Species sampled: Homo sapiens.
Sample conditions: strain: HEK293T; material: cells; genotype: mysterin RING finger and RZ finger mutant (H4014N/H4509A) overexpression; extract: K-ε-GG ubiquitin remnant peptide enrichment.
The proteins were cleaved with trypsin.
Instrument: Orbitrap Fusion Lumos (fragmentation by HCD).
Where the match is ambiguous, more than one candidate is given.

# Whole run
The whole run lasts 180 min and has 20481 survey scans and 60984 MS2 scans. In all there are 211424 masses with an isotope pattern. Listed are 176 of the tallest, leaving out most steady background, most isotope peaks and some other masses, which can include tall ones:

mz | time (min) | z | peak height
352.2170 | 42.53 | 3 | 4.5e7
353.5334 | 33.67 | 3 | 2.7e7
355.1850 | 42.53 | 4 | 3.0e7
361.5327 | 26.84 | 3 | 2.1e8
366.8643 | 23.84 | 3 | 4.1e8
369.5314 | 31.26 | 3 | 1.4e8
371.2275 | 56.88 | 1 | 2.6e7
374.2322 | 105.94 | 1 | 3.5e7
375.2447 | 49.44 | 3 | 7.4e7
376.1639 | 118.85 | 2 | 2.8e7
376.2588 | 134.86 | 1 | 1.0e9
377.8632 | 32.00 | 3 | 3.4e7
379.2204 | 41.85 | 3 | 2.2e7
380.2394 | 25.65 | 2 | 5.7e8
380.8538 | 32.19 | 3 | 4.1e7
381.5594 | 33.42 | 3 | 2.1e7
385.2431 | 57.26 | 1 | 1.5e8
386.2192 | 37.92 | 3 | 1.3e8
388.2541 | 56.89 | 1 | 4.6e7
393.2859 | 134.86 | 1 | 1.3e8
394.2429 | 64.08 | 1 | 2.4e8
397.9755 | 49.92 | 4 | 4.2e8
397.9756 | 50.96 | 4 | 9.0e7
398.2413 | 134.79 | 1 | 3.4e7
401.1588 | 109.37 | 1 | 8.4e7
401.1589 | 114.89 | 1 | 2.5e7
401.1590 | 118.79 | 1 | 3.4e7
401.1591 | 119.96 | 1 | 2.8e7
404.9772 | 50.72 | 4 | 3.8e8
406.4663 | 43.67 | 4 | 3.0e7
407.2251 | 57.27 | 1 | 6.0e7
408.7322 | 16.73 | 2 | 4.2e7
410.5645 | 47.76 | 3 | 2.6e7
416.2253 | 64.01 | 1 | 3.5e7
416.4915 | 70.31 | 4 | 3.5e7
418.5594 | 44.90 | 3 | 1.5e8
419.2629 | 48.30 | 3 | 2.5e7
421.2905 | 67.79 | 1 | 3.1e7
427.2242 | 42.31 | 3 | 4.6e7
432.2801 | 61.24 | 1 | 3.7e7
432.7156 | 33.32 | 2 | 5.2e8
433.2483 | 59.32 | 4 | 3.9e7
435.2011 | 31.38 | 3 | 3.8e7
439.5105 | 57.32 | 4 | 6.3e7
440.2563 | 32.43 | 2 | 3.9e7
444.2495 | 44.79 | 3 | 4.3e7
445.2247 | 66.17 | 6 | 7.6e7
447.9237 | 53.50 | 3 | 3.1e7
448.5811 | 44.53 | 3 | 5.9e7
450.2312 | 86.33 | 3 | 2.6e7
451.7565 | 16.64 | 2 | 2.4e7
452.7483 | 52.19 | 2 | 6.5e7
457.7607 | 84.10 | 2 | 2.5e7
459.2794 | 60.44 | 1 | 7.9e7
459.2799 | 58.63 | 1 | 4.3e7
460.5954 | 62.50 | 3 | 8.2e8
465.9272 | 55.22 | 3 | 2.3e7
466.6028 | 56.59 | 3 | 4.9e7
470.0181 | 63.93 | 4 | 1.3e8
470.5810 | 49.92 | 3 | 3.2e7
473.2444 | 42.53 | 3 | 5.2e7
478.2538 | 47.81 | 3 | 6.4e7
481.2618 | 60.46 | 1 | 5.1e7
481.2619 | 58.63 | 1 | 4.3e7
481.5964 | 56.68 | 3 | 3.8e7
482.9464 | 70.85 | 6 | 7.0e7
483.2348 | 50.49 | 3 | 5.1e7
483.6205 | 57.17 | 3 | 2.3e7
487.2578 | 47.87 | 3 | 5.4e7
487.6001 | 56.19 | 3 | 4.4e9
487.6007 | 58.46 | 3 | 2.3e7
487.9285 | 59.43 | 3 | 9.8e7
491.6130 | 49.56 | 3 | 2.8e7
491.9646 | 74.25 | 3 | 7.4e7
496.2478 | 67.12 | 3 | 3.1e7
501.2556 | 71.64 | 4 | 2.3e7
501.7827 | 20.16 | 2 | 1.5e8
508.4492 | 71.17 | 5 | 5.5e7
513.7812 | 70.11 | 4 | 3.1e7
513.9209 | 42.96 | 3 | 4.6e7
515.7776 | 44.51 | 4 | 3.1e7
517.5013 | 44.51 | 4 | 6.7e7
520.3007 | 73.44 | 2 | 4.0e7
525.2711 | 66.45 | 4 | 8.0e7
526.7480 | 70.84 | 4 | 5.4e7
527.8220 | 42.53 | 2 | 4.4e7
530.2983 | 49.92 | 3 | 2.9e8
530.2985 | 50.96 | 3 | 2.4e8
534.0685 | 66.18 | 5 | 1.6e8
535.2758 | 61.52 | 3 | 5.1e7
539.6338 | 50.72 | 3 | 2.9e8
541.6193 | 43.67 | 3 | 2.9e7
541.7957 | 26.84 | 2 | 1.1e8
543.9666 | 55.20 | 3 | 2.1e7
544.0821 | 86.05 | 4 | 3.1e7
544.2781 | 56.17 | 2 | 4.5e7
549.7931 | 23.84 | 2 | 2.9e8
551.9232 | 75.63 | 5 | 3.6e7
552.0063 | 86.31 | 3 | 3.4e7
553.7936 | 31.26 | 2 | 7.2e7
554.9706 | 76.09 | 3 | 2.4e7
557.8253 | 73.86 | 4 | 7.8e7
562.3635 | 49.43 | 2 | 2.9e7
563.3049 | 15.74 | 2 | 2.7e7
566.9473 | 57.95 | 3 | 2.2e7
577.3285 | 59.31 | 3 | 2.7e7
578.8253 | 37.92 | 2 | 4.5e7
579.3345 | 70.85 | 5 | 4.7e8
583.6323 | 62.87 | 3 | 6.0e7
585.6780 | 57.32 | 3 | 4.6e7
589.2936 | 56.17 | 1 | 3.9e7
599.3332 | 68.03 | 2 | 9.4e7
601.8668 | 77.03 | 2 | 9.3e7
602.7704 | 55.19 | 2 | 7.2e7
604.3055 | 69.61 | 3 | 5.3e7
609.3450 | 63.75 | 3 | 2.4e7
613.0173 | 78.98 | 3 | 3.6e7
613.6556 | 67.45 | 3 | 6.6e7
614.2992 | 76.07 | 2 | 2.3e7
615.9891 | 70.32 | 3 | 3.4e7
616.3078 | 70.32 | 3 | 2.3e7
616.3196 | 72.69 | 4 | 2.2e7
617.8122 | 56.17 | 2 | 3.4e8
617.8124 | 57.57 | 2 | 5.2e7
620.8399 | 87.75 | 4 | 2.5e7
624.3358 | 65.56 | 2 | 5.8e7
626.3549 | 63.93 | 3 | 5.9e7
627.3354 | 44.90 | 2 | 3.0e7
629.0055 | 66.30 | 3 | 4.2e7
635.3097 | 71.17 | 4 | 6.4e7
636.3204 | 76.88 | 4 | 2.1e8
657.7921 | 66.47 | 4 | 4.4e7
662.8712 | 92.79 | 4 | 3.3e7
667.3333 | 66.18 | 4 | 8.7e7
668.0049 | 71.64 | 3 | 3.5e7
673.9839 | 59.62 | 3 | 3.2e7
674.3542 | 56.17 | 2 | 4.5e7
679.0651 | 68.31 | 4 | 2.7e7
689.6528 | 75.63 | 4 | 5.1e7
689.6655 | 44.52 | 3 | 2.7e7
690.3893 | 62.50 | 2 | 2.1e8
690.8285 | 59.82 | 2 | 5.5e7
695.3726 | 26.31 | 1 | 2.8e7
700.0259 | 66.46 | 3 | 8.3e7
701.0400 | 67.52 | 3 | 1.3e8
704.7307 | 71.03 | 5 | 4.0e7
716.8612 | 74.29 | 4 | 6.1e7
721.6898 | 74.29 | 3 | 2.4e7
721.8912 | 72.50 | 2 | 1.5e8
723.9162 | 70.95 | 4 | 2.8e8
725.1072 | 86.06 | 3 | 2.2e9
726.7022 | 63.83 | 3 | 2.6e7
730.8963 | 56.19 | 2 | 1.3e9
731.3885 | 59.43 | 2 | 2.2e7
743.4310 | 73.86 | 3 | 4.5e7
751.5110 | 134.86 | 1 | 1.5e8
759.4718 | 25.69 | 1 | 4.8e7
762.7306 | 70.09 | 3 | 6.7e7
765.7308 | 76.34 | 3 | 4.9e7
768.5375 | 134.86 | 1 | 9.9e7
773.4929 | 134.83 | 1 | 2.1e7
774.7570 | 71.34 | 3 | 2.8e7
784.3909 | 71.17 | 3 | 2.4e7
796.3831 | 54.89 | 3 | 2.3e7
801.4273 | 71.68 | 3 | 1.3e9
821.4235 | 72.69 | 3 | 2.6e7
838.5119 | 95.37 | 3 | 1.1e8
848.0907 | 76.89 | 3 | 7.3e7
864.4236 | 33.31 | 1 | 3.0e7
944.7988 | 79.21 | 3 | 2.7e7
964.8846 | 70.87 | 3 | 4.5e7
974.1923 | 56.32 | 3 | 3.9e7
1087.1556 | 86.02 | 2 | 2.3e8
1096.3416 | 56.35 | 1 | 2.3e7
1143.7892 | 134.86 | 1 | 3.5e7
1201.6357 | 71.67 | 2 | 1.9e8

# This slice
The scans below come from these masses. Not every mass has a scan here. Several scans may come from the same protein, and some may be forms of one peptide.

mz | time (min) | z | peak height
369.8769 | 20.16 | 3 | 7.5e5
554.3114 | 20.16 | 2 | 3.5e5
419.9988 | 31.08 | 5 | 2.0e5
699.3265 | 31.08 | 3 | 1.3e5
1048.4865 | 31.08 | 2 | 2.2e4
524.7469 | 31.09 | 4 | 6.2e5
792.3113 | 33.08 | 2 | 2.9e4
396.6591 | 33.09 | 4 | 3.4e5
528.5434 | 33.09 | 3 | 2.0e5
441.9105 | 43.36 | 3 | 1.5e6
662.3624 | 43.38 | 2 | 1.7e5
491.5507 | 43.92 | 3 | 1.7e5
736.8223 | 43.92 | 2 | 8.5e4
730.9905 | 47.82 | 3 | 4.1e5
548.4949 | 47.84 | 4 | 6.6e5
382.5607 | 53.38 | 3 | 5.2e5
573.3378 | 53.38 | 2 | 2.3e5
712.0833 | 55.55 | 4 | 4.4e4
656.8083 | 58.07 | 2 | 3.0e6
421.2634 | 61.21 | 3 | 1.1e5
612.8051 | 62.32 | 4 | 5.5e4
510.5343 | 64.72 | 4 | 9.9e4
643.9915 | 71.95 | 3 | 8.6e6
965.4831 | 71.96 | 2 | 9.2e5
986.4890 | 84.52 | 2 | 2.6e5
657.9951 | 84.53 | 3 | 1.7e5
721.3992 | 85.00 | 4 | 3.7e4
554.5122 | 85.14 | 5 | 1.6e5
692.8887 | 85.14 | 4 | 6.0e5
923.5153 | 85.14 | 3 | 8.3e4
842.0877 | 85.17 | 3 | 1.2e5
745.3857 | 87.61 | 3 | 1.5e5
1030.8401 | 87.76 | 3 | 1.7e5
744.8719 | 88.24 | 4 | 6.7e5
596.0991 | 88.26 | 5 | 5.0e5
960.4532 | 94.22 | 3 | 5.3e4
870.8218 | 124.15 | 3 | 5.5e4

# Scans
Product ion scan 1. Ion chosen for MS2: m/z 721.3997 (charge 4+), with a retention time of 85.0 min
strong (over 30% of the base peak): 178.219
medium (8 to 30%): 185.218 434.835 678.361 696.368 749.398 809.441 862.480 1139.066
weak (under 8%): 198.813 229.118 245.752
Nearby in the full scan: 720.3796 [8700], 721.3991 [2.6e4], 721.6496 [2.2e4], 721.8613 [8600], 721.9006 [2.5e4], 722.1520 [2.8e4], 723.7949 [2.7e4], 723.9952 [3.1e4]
Fragment assignments: y8 at 862.480 | y7 at 749.398 | y6 at 678.361 | b6 at 696.368 | b7 at 809.441 | b2 at 229.118
Top candidate: DLKPQNLLIDDK[+114.0429]GTIK[+114.0429]LADFGLAR
Confidence in the match: 0.35
Also possible: -
Protein: Cyclin-dependent kinase 1 (CDK1, P06493), if the peptide is right

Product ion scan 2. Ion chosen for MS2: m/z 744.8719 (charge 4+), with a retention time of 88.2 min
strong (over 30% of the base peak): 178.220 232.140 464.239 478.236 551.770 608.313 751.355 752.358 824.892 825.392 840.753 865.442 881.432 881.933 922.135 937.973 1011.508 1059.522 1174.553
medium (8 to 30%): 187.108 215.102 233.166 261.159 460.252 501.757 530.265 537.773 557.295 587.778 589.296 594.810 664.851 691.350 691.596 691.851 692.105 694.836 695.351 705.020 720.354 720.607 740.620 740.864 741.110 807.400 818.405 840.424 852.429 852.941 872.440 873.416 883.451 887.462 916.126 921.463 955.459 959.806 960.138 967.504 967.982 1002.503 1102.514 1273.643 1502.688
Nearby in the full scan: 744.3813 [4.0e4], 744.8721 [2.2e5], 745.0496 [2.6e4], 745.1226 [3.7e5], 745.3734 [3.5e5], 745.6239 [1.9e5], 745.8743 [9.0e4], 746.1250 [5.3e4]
Fragment assignments: y6 at 752.358 | y2 at 232.140 | y14++ 13C at 825.392 | y15++ 13C at 881.933 | y10 at 1174.553 | b9++ at 551.770 | y7 at 865.442 | b8++ at 478.236 | y15++ at 881.432 | y14++ at 824.892 | y16++ at 937.973 | y13++ at 751.355 | b10++ at 608.313 | y9 at 1059.522 | y17++ at 1011.508 | y21+++ 13C at 840.753 | y24+++ 13C at 960.138 | y5 at 589.296 | b7 at 818.405 | y18+++ at 720.354 | b11++ at 664.851 | y23+++ at 921.463 | b2 at 215.102 | y8 at 1002.503 | y23++++ 13C2 at 691.851 | b8 at 955.459 | y9++ at 530.265 | internal FI at 261.159 | y8++ at 501.757 | y21+++ at 840.424 | parent-NH3++++ 13C at 740.864 | y24+++ at 959.806 | y23++++ 13C3 at 692.105 | y23++++ 13C at 691.596 | parent-NH3++++ 13C2 at 741.110 | b14++ at 852.429 | a2 at 187.108 | y4 at 460.252 | y23++++ at 691.350 | b5 at 557.295 | internal FI-CO at 233.166 | y10++ at 587.778 | y20+++ at 807.400 | parent-NH3++++ at 740.620
Top candidate: VDDKVNFHFILFNNVDGHLYELDGR
Confidence in the match: 0.99
Also possible: -
Protein: Ubiquitin carboxyl-terminal hydrolase isozyme L1 (UCHL1, P09936)

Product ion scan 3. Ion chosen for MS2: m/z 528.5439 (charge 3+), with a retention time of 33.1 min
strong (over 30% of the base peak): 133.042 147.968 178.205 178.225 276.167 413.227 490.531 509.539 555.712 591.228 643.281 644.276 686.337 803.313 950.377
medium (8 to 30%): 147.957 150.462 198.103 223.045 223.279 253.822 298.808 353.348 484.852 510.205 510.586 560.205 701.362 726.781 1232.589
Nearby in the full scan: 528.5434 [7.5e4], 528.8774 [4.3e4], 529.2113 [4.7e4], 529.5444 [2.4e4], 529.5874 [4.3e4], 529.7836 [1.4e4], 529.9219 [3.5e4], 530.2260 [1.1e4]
Fragment assignments: y5 at 643.281 | y6 at 803.313 | y9++ at 591.228 | y7 at 950.377 | y2 at 276.167 | y3 at 413.227 | a1 at 133.042 | y8++ at 555.712
Top candidate: C[+57.0215]K[+114.0429]AC[+57.0215]FC[+57.0215]DDHTR
Confidence in the match: 0.99
Also possible: -
Protein: Zinc finger protein 330 (ZNF330, Q9Y3S2)

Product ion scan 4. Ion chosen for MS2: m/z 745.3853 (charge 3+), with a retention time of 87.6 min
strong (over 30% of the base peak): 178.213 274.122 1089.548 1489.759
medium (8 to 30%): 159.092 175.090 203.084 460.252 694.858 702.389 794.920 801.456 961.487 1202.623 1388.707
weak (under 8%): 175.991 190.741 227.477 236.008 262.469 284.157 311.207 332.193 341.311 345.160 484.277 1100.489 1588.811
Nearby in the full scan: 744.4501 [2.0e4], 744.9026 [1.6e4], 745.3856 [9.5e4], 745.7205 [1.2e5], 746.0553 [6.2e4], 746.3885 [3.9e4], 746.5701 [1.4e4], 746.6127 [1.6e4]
Fragment assignments: y12 at 1489.759 | y9 at 1089.548 | b3 at 274.122 | b2 at 203.084 | a2 at 175.090 | y8 at 961.487 | y11 at 1388.707 | y10 at 1202.623 | y5 at 460.252 | y13++ at 794.920 | y11++ at 694.858 | y6 at 702.389 | y7 at 801.456 | immonium W at 159.092 | y3 at 332.193 | b4 at 345.160 | y13 at 1588.811
Top candidate: MAAASTLVTWLQC[+57.0215]VK[+114.0429]GANAK
Confidence in the match: 0.99
Also possible: -
Protein: Dynein axonemal assembly factor 5 (DNAAF5, Q86Y56)

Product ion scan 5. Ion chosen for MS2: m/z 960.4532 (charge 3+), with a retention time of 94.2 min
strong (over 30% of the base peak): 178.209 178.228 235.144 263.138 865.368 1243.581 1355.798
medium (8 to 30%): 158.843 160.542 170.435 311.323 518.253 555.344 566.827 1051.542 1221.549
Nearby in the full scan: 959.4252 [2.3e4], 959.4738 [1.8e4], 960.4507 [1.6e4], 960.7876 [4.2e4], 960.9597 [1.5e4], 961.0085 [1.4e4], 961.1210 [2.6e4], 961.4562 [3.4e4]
Fragment assignments: y7 at 865.368 | a2 at 235.144 | b2 at 263.138 | y19++ at 1243.581 | y10 at 1221.549 | y4 at 518.253
Top candidate: VYMPC[+57.0215]LYVYNK[+114.0429]IDQISMEEVDR
Confidence in the match: 0.60
Also possible: -
Protein: Developmentally-regulated GTP-binding protein 2 (DRG2, P55039), if the peptide is right

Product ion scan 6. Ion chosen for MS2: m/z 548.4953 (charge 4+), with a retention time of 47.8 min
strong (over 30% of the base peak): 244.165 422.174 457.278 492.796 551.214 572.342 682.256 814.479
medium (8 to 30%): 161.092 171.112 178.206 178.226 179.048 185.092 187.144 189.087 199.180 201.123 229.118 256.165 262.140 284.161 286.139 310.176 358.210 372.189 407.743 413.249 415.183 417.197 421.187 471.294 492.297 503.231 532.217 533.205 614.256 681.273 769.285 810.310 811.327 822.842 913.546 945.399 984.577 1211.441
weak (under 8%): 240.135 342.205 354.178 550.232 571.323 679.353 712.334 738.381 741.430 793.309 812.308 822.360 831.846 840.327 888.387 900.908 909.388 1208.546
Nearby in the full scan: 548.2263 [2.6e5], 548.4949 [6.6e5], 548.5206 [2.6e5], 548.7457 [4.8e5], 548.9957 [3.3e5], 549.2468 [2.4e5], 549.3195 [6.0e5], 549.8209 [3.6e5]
Fragment assignments: y5 at 682.256 | y4 at 551.214 | y3 at 422.174 | y6 at 769.285 | b2 at 189.087 | y4-H2O at 533.205 | b3-H2O at 284.161 | a2 at 161.092 | y2 at 262.140 | y15++ at 945.399 | y10 at 1211.441 | y13-NH3++ at 822.842 | b4 at 417.197 | y7 at 840.327 | internal IDL at 342.205
Top candidate: STIDLAK[+114.0429]HPC[+57.0215]NASMEC[+57.0215]DK
Confidence in the match: 0.99
Also possible: -
Protein: Zinc finger protein 330 (ZNF330, Q9Y3S2)

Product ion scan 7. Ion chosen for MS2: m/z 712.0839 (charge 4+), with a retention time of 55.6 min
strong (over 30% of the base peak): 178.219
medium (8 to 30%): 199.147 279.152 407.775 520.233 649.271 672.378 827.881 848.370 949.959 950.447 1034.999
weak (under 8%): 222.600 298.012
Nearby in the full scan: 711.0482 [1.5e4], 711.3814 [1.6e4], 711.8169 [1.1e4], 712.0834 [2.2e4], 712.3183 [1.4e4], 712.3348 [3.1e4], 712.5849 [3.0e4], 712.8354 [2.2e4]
Fragment assignments: y4 at 520.233 | y5 at 649.271 | b16++ at 949.959 | y7 at 848.370 | b18++ at 1034.999
Top candidate: AKC[+57.0215]FEK[+114.0429]NEAIQAAHDAVAQEGQC[+57.0215]R
Confidence in the match: 0.30
Also possible: AK[+114.0429]C[+57.0215]FEKNEAIQAAHDAVAQEGQC[+57.0215]R - 0.30
The peaks do not settle the modification site.
Protein: Ubiquitin carboxyl-terminal hydrolase isozyme L1 (UCHL1, P09936), if the peptide is right

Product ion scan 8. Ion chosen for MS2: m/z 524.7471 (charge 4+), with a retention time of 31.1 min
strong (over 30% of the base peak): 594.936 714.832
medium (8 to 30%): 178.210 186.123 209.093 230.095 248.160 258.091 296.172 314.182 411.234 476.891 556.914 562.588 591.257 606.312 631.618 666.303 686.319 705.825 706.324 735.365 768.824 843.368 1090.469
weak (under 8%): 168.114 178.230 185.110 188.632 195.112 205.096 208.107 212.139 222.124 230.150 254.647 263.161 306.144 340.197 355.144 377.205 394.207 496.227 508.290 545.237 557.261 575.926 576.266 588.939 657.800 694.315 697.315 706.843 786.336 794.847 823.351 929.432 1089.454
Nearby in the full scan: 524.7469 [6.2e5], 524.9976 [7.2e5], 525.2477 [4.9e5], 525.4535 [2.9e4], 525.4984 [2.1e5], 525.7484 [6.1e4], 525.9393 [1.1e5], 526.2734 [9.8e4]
Fragment assignments: y11++ at 714.832 | y14+++ at 594.936 | b3 at 314.182 | y2 at 248.160 | b2 at 186.123 | b4 at 411.234 | y11+++ at 476.891 | y13++ at 843.368 | y13+++ at 562.588 | b3-H2O at 296.172 | y10++ at 666.303 | y11-NH3++ at 706.324 | y11-H2O++ at 705.825 | internal PC[+57.0215]-CO at 230.095 | y5 at 606.312 | internal PC[+57.0215] at 258.091 | internal PK[+114.0429] at 340.197 | y9 at 1089.454 | internal PK[+114.0429]C[+57.0215]GHE at 823.351 | y12++ at 794.847 | y9++ at 545.237 | internal PPC[+57.0215] at 355.144 | y2-H2O at 230.150 | b4-NH3 at 394.207 | internal PK[+114.0429]C[+57.0215]GH at 694.315 | y3 at 377.205 | internal PP at 195.112 | y8 at 929.432 | y12-NH3++ at 786.336 | y10-NH3++ at 657.800 | b5 at 508.290 | b5++ at 254.647 | b2-H2O at 168.114
Top candidate: GKQPPC[+57.0215]PK[+114.0429]C[+57.0215]GHETQETK
Confidence in the match: 0.99
Also possible: -
Protein: Zinc finger protein 330 (ZNF330, Q9Y3S2)

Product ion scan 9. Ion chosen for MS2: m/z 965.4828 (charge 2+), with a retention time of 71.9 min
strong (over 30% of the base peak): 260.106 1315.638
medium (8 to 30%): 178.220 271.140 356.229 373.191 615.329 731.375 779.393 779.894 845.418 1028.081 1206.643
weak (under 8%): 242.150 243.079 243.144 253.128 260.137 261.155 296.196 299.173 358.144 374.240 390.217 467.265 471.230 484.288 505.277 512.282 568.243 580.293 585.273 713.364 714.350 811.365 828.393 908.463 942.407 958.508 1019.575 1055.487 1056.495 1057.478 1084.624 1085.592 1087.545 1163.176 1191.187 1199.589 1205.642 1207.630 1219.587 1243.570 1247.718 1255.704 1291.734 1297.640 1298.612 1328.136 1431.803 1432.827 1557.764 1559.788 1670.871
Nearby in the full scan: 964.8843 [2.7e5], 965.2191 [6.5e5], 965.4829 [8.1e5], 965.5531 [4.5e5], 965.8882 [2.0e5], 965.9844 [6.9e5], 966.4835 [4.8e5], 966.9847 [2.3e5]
Fragment assignments: y11 at 1315.638 | b2 at 260.106 | y6 at 731.375 | b4 at 615.329 | b3 at 373.191 | y7 at 845.418 | y3-H2O at 356.229 | y12++ 13C at 779.894 | y12++ at 779.393 | y12 at 1557.764 | y11-NH3 at 1298.612 | internal PMEIN at 585.273 | y2 at 261.155 | y13 at 1670.871 | y8 at 958.508 | y9 at 1087.545 | internal QLK[+114.0429] at 484.288 | b9 at 1199.589 | internal QL at 242.150 | y2-H2O at 243.144 | b2-NH3 at 243.079 | y3 at 374.240 | y11-H2O at 1297.640 | y7-NH3 at 828.393 | internal PME at 358.144 | y4 at 505.277 | internal PMEI at 471.230 | y6-H2O at 713.364 | y6-NH3 at 714.350
Top candidate: MQLK[+114.0429]PMEINPEMLNK
Confidence in the match: 0.99
Also possible: -
Protein: Ubiquitin carboxyl-terminal hydrolase isozyme L1 (UCHL1, P09936)

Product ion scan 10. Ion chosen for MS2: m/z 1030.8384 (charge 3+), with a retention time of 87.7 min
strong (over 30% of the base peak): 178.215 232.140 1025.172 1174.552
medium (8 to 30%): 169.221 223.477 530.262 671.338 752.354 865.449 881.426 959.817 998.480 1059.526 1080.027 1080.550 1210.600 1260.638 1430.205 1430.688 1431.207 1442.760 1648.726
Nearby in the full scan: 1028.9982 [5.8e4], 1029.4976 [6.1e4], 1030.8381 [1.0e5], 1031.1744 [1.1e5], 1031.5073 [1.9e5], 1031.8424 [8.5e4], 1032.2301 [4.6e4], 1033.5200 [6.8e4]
Relative to scan 2, this peptide measures about 114.03 Da heavier. Shared peaks include that scan's y2, y6, y7, y9, y9++, y10 and y15++. Moved by the same mass: scan 2's b5 to 671.338.
Fragment assignments: y2 at 232.140 | y10 at 1174.552 | parent-NH3+++ at 1025.172 | y20++ at 1210.600 | y7 at 865.449 | y9 at 1059.526 | y9++ at 530.262 | y18++ at 1080.027 | y6 at 752.354 | b23++ at 1430.205 | b11 at 1442.760 | b5 at 671.338 | y15++ at 881.426
Top candidate: VDDK[+114.0429]VNFHFILFNNVDGHLYELDGR
Confidence in the match: 0.90
Also possible: -
Protein: Ubiquitin carboxyl-terminal hydrolase isozyme L1 (UCHL1, P09936)

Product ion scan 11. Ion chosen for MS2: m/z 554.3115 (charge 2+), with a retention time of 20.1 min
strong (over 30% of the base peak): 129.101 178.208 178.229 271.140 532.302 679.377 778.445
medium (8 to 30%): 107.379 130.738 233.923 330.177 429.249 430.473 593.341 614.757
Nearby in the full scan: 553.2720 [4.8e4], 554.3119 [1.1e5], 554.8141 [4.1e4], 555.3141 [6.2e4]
Fragment assignments: y6 at 778.445 | y5 at 679.377 | y1-H2O at 129.101 | b3 at 429.249 | b2 at 330.177
Top candidate: SK[+114.0429]VFKQEK
Confidence in the match: 0.90
Also possible: -
Protein: Zinc finger protein 330 (ZNF330, Q9Y3S2)

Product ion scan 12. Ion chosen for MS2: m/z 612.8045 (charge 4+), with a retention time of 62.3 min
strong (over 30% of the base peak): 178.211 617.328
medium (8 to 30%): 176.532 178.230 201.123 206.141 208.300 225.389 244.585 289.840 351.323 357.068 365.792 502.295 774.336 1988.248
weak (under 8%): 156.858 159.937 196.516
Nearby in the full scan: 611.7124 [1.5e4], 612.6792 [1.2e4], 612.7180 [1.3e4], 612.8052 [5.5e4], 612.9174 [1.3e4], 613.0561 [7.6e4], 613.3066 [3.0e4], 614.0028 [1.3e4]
Fragment assignments: y5 at 617.328 | y4 at 502.295 | b2 at 201.123
Top candidate: ISGK[+114.0429]M[+15.9949]ALNHPYFNDLDNQIK
Confidence in the match: 0.60
Also possible: -
Protein: Cyclin-dependent kinase 1 (CDK1, P06493), if the peptide is right

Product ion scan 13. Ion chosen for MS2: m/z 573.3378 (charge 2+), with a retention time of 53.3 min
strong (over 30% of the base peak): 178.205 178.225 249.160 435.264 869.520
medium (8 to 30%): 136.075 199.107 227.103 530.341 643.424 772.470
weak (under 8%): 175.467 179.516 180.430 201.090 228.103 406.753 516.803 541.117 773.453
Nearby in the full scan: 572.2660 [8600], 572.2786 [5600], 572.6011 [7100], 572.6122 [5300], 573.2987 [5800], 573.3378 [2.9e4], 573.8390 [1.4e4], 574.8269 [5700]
Fragment assignments: y6++ at 435.264 | y6 at 869.520 | a2 at 249.160 | immonium Y at 136.075 | y4 at 643.424 | y5 at 772.470 | internal PE at 227.103 | y3 at 530.341 | internal PE-CO at 199.107
Top candidate: IYPELLK[+114.0429]R
Confidence in the match: 0.99
Also possible: -
Protein: Dynein axonemal assembly factor 5 (DNAAF5, Q86Y56)

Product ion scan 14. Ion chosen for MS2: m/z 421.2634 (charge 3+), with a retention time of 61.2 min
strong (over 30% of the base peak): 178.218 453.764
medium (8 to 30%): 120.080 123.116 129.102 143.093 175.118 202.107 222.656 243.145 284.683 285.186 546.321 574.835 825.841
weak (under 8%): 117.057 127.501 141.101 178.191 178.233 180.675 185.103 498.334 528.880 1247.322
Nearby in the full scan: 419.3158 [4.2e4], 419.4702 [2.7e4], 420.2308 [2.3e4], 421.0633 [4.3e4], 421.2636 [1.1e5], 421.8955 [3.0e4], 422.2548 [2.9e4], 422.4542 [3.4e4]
Fragment assignments: no ion series assigned
Top candidate: no peptide assigned

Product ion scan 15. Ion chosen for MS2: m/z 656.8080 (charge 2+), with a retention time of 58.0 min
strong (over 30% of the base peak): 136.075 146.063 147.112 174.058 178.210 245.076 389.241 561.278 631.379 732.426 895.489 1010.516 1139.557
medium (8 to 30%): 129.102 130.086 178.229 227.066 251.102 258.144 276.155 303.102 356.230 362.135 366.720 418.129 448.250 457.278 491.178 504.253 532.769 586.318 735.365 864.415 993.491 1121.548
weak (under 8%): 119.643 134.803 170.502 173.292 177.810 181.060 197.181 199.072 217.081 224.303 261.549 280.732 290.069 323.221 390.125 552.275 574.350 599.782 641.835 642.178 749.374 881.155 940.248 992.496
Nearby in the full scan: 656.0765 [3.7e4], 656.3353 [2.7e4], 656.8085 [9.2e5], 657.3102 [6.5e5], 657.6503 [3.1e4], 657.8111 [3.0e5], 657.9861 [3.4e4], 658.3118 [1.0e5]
Fragment assignments: y7 at 1010.516 | y8 at 1139.557 | y6 at 895.489 | y5 at 732.426 | a1 at 146.063 | b1 at 174.058 | internal ED at 245.076 | y4 at 631.379 | y3 at 389.241 | y1 at 147.112 | immonium Y at 136.075 | y8-H2O++ at 561.278 | b3 at 418.129 | y8-H2O at 1121.548 | internal ED-H2O at 227.066 | y2 at 276.155 | b2 at 303.102 | internal TK[+114.0429]I at 457.278 | y6++ at 448.250 | y2-H2O at 258.144 | y1-NH3 at 130.086 | y1-H2O at 129.102 | internal K[+114.0429]I at 356.230 | internal TK[+114.0429]IE at 586.318 | y7-NH3 at 993.491 | y5++ at 366.720 | y7-H2O at 992.496 | internal ED-CO at 217.081
Top candidate: [+42.0106]-MEDYTK[+114.0429]IEK
Confidence in the match: 0.99
Also possible: -
Protein: Cyclin-dependent kinase 1 (CDK1, P06493)

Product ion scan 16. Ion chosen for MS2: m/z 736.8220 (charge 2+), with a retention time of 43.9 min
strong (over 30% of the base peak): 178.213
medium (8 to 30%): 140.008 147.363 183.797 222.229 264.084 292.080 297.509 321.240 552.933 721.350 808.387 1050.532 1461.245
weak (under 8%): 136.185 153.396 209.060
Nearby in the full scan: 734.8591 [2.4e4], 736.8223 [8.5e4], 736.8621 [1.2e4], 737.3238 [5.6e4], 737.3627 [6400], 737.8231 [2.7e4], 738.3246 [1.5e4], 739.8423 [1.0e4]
Fragment assignments: y7 at 808.387 | y6 at 721.350 | y8 at 1050.532 | b2 at 292.080 | a2 at 264.084
Top candidate: C[+57.0215]MMK[+114.0429]SSDC[+57.0215]VIK
Confidence in the match: 0.90
Also possible: -
Protein: Zinc finger protein 330 (ZNF330, Q9Y3S2)

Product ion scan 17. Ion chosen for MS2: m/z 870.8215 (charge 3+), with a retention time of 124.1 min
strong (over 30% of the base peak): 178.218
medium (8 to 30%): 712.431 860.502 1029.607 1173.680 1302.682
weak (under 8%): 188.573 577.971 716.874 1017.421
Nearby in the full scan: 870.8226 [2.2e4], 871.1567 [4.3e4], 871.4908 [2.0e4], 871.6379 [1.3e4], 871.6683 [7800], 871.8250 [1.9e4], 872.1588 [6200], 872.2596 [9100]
Fragment assignments: y6 at 712.431 | y11 at 1173.680 | y12 at 1302.682 | y9 at 1029.607
Top candidate: AIQDAILEVLK[+114.0429]EGSGLFPDLLVR
Confidence in the match: 0.60
Also possible: -
Protein: Dynein axonemal assembly factor 5 (DNAAF5, Q86Y56), if the peptide is right

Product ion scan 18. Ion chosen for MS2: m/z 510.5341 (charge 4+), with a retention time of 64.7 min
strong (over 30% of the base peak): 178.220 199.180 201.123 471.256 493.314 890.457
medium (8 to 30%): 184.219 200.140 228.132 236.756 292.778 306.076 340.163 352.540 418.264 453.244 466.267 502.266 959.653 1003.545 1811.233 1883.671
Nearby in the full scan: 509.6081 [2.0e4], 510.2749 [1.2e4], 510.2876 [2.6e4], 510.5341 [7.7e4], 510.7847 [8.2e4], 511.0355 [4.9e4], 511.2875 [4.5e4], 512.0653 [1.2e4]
Fragment assignments: y7 at 890.457 | a2 at 201.123 | b3 at 471.256 | y8 at 1003.545 | b3-H2O at 453.244 | y8++ at 502.266 | internal PQN at 340.163 | y4 at 418.264 | internal NL-CO at 200.140 | internal NL at 228.132
Top candidate: DLK[+114.0429]PQNLLIDDK[+114.0429]GTIK
Confidence in the match: 0.40
Also possible: -
Protein: Cyclin-dependent kinase 1 (CDK1, P06493), if the peptide is right

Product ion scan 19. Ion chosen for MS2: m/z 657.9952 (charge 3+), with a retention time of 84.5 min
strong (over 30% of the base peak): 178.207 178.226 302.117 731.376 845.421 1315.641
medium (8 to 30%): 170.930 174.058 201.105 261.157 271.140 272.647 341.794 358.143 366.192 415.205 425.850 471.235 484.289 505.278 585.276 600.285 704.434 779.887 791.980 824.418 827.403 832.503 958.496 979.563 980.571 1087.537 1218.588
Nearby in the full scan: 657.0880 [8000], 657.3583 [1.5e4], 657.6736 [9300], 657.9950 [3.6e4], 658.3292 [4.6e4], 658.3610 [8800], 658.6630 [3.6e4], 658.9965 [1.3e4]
Compared with scan 9, the neutral mass is about 42.01 Da heavier. Shared peaks include scan 9's y2, y4, y6, y7, y8, y9 and y11. Shifted by that mass: that scan's b2 to 302.117, b3 to 415.205.
Fragment assignments: y6 at 731.376 | b2 at 302.117 | y11 at 1315.641 | y7 at 845.421 | y8-NH3++ at 471.235 | y8 at 958.496 | internal PME at 358.143 | y6++ at 366.192 | y4 at 505.278 | y9 at 1087.537 | internal QLK[+114.0429] at 484.289 | internal K[+114.0429]PME at 600.285 | y10 at 1218.588 | b3 at 415.205 | b1 at 174.058 | y7-H2O at 827.403 | y2 at 261.157
Top candidate: [+42.0106]-MQLK[+114.0429]PMEINPEMLNK
Confidence in the match: 0.99
Also possible: -
Protein: Ubiquitin carboxyl-terminal hydrolase isozyme L1 (UCHL1, P09936)

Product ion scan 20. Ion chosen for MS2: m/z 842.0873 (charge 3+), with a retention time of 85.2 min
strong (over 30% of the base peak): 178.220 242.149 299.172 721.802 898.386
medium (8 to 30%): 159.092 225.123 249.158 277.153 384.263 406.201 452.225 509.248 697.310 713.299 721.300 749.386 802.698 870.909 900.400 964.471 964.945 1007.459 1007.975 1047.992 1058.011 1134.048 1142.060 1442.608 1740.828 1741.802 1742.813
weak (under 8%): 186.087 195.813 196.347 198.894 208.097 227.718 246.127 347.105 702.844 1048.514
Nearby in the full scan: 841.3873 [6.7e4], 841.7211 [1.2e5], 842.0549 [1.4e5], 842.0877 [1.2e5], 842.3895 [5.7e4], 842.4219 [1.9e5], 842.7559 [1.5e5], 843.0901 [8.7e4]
Fragment assignments: no ion series assigned
Top candidate: no peptide assigned

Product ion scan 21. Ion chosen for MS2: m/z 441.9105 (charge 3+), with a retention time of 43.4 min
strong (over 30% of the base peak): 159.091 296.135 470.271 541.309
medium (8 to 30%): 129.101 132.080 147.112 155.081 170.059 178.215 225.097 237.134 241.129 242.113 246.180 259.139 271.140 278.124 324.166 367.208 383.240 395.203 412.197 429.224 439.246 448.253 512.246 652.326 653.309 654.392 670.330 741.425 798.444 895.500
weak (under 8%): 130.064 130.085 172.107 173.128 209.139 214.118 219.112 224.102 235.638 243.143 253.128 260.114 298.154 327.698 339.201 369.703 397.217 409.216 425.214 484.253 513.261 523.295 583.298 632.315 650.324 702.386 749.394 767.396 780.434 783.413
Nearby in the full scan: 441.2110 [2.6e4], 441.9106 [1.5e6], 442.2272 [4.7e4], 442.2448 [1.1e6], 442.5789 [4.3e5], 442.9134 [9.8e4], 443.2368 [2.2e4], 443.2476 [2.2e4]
Fragment assignments: y5 at 541.309 | y4 at 470.271 | internal ASH at 296.135 | immonium W at 159.091 | b5 at 670.330 | internal ASHV at 395.203 | b2 at 429.224 | y9++ at 448.253 | y8 at 798.444 | internal SH at 225.097 | b2-NH3 at 412.197 | y3 at 383.240 | y2 at 246.180 | b5-NH3 at 653.309 | internal SHV at 324.166 | y6 at 654.392 | internal PG at 155.081 | internal HV at 237.134 | y1 at 147.112 | y9 at 895.500 | internal ASH-H2O at 278.124 | internal PGS at 242.113 | y9-H2O++ at 439.246 | y1-H2O at 129.101 | y7 at 741.425 | y5-H2O at 523.295 | b6 at 783.413 | internal K[+114.0429]PGS at 484.253 | internal HV-CO at 209.139 | y1-NH3 at 130.085 | y6++ at 327.698 | y4++ at 235.638 | internal K[+114.0429]PG at 397.217 | internal LASH at 409.216 | internal PGS-H2O at 224.102 | y8-H2O at 780.434 | b4 at 583.298
Top candidate: WK[+114.0429]PGSLASHVK
Confidence in the match: 0.99
Also possible: -
Protein: Cyclin-dependent kinase 1 (CDK1, P06493)

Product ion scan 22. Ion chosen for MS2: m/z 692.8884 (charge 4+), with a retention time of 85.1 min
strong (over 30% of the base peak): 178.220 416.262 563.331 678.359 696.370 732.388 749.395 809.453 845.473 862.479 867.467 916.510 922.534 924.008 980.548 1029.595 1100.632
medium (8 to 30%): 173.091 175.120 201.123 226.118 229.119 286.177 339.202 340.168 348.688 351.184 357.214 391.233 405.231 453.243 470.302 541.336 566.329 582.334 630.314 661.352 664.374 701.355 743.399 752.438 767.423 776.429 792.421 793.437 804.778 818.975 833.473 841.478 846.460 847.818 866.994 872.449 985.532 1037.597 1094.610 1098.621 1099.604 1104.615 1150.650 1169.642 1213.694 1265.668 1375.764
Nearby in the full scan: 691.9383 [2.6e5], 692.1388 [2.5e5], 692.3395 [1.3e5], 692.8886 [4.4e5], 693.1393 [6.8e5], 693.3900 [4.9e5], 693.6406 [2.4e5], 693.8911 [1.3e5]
Fragment assignments: y7 at 749.395 | y6 at 678.359 | y16++ at 924.008 | y5 at 563.331 | y8 at 862.479 | b6 at 696.370 | b7 at 809.453 | y15++ at 867.467 | y17++ at 980.548 | y4 at 416.262 | b8 at 922.534 | a2 at 201.123 | b3 at 357.214 | y21+++ at 804.778 | y9 at 1104.615 | b6++ at 348.688 | y12 at 1375.764 | b2 at 229.119 | b7++ at 405.231 | internal PQ at 226.118 | b14-H2O++ at 767.423 | internal PQNLL at 566.329 | y13++ at 752.438 | b10 at 1150.650 | b7-NH3 at 792.421 | b19-H2O++ at 1094.610 | b3-H2O at 339.202 | b11 at 1265.668 | b14++ at 776.429 | y1 at 175.120
Top candidate: DLKPQNLLIDDKGTIK[+114.0429]LADFGLAR
Confidence in the match: 0.98
Also possible: -
Protein: Cyclin-dependent kinase 1 (CDK1, P06493)

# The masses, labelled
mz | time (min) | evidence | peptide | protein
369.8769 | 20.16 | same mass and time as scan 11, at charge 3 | SK[+114.0429]VFKQEK | ZNF330
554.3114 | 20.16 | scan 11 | SK[+114.0429]VFKQEK | ZNF330
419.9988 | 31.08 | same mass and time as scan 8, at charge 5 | GKQPPC[+57.0215]PK[+114.0429]C[+57.0215]GHETQETK | ZNF330
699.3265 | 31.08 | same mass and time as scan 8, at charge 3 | GKQPPC[+57.0215]PK[+114.0429]C[+57.0215]GHETQETK | ZNF330
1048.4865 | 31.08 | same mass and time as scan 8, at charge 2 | GKQPPC[+57.0215]PK[+114.0429]C[+57.0215]GHETQETK | ZNF330
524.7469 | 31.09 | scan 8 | GKQPPC[+57.0215]PK[+114.0429]C[+57.0215]GHETQETK | ZNF330
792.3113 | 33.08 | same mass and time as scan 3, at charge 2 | C[+57.0215]K[+114.0429]AC[+57.0215]FC[+57.0215]DDHTR | ZNF330
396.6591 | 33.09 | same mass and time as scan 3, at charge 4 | C[+57.0215]K[+114.0429]AC[+57.0215]FC[+57.0215]DDHTR | ZNF330
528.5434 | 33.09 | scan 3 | C[+57.0215]K[+114.0429]AC[+57.0215]FC[+57.0215]DDHTR | ZNF330
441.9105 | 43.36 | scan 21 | WK[+114.0429]PGSLASHVK | CDK1
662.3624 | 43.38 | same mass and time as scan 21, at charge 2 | WK[+114.0429]PGSLASHVK | CDK1
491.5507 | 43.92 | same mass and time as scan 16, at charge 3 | C[+57.0215]MMK[+114.0429]SSDC[+57.0215]VIK | ZNF330
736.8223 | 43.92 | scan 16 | C[+57.0215]MMK[+114.0429]SSDC[+57.0215]VIK | ZNF330
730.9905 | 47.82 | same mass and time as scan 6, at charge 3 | STIDLAK[+114.0429]HPC[+57.0215]NASMEC[+57.0215]DK | ZNF330
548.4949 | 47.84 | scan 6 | STIDLAK[+114.0429]HPC[+57.0215]NASMEC[+57.0215]DK | ZNF330
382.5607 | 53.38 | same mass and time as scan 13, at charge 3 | IYPELLK[+114.0429]R | DNAAF5
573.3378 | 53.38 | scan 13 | IYPELLK[+114.0429]R | DNAAF5
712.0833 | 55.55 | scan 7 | AKC[+57.0215]FEK[+114.0429]NEAIQAAHDAVAQEGQC[+57.0215]R (only a guess) | UCHL1, if the peptide is right
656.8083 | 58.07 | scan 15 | [+42.0106]-MEDYTK[+114.0429]IEK | CDK1
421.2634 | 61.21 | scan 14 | unassigned | -
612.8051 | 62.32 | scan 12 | ISGK[+114.0429]M[+15.9949]ALNHPYFNDLDNQIK (uncertain) | CDK1, if the peptide is right
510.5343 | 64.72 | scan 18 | DLK[+114.0429]PQNLLIDDK[+114.0429]GTIK (only a guess) | CDK1, if the peptide is right
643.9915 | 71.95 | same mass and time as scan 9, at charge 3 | MQLK[+114.0429]PMEINPEMLNK | UCHL1
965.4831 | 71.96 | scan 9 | MQLK[+114.0429]PMEINPEMLNK | UCHL1
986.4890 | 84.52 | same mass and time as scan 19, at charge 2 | [+42.0106]-MQLK[+114.0429]PMEINPEMLNK | UCHL1
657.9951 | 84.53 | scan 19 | [+42.0106]-MQLK[+114.0429]PMEINPEMLNK | UCHL1
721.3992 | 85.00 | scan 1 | DLKPQNLLIDDK[+114.0429]GTIK[+114.0429]LADFGLAR (only a guess) | CDK1, if the peptide is right
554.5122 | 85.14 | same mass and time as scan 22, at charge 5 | DLKPQNLLIDDKGTIK[+114.0429]LADFGLAR | CDK1
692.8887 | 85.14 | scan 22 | DLKPQNLLIDDKGTIK[+114.0429]LADFGLAR | CDK1
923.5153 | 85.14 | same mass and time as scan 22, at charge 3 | DLKPQNLLIDDKGTIK[+114.0429]LADFGLAR | CDK1
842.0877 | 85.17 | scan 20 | unassigned | -
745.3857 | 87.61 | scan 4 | MAAASTLVTWLQC[+57.0215]VK[+114.0429]GANAK | DNAAF5
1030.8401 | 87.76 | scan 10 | VDDK[+114.0429]VNFHFILFNNVDGHLYELDGR | UCHL1
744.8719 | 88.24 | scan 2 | VDDKVNFHFILFNNVDGHLYELDGR | UCHL1
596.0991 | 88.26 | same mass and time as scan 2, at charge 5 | VDDKVNFHFILFNNVDGHLYELDGR | UCHL1
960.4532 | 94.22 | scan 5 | VYMPC[+57.0215]LYVYNK[+114.0429]IDQISMEEVDR (uncertain) | DRG2, if the peptide is right
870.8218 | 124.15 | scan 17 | AIQDAILEVLK[+114.0429]EGSGLFPDLLVR (uncertain) | DNAAF5, if the peptide is right

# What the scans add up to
- Scans 2, 9, 10 and 19: 2 peptides of Ubiquitin carboxyl-terminal hydrolase isozyme L1 (UCHL1, P09936). These scans cover residues 1-15 and 154-178 of its 223 residues. Scan 7 may belong here too.
- Scans 3, 6, 8, 11 and 16: 5 peptides of Zinc finger protein 330 (ZNF330, Q9Y3S2). These scans cover residues 27-44, 75-85 and 189-224 of its 320 residues.
- Scans 4 and 13: 2 peptides of Dynein axonemal assembly factor 5 (DNAAF5, Q86Y56). These scans cover residues 744-751 and 761-780 of its 855 residues. Scan 17 may belong here too.
- Scans 15, 21 and 22: 3 peptides of Cyclin-dependent kinase 1 (CDK1, P06493). These scans cover residues 1-9, 128-151 and 244-254 of its 297 residues. Scans 1, 12 and 18 may belong here too.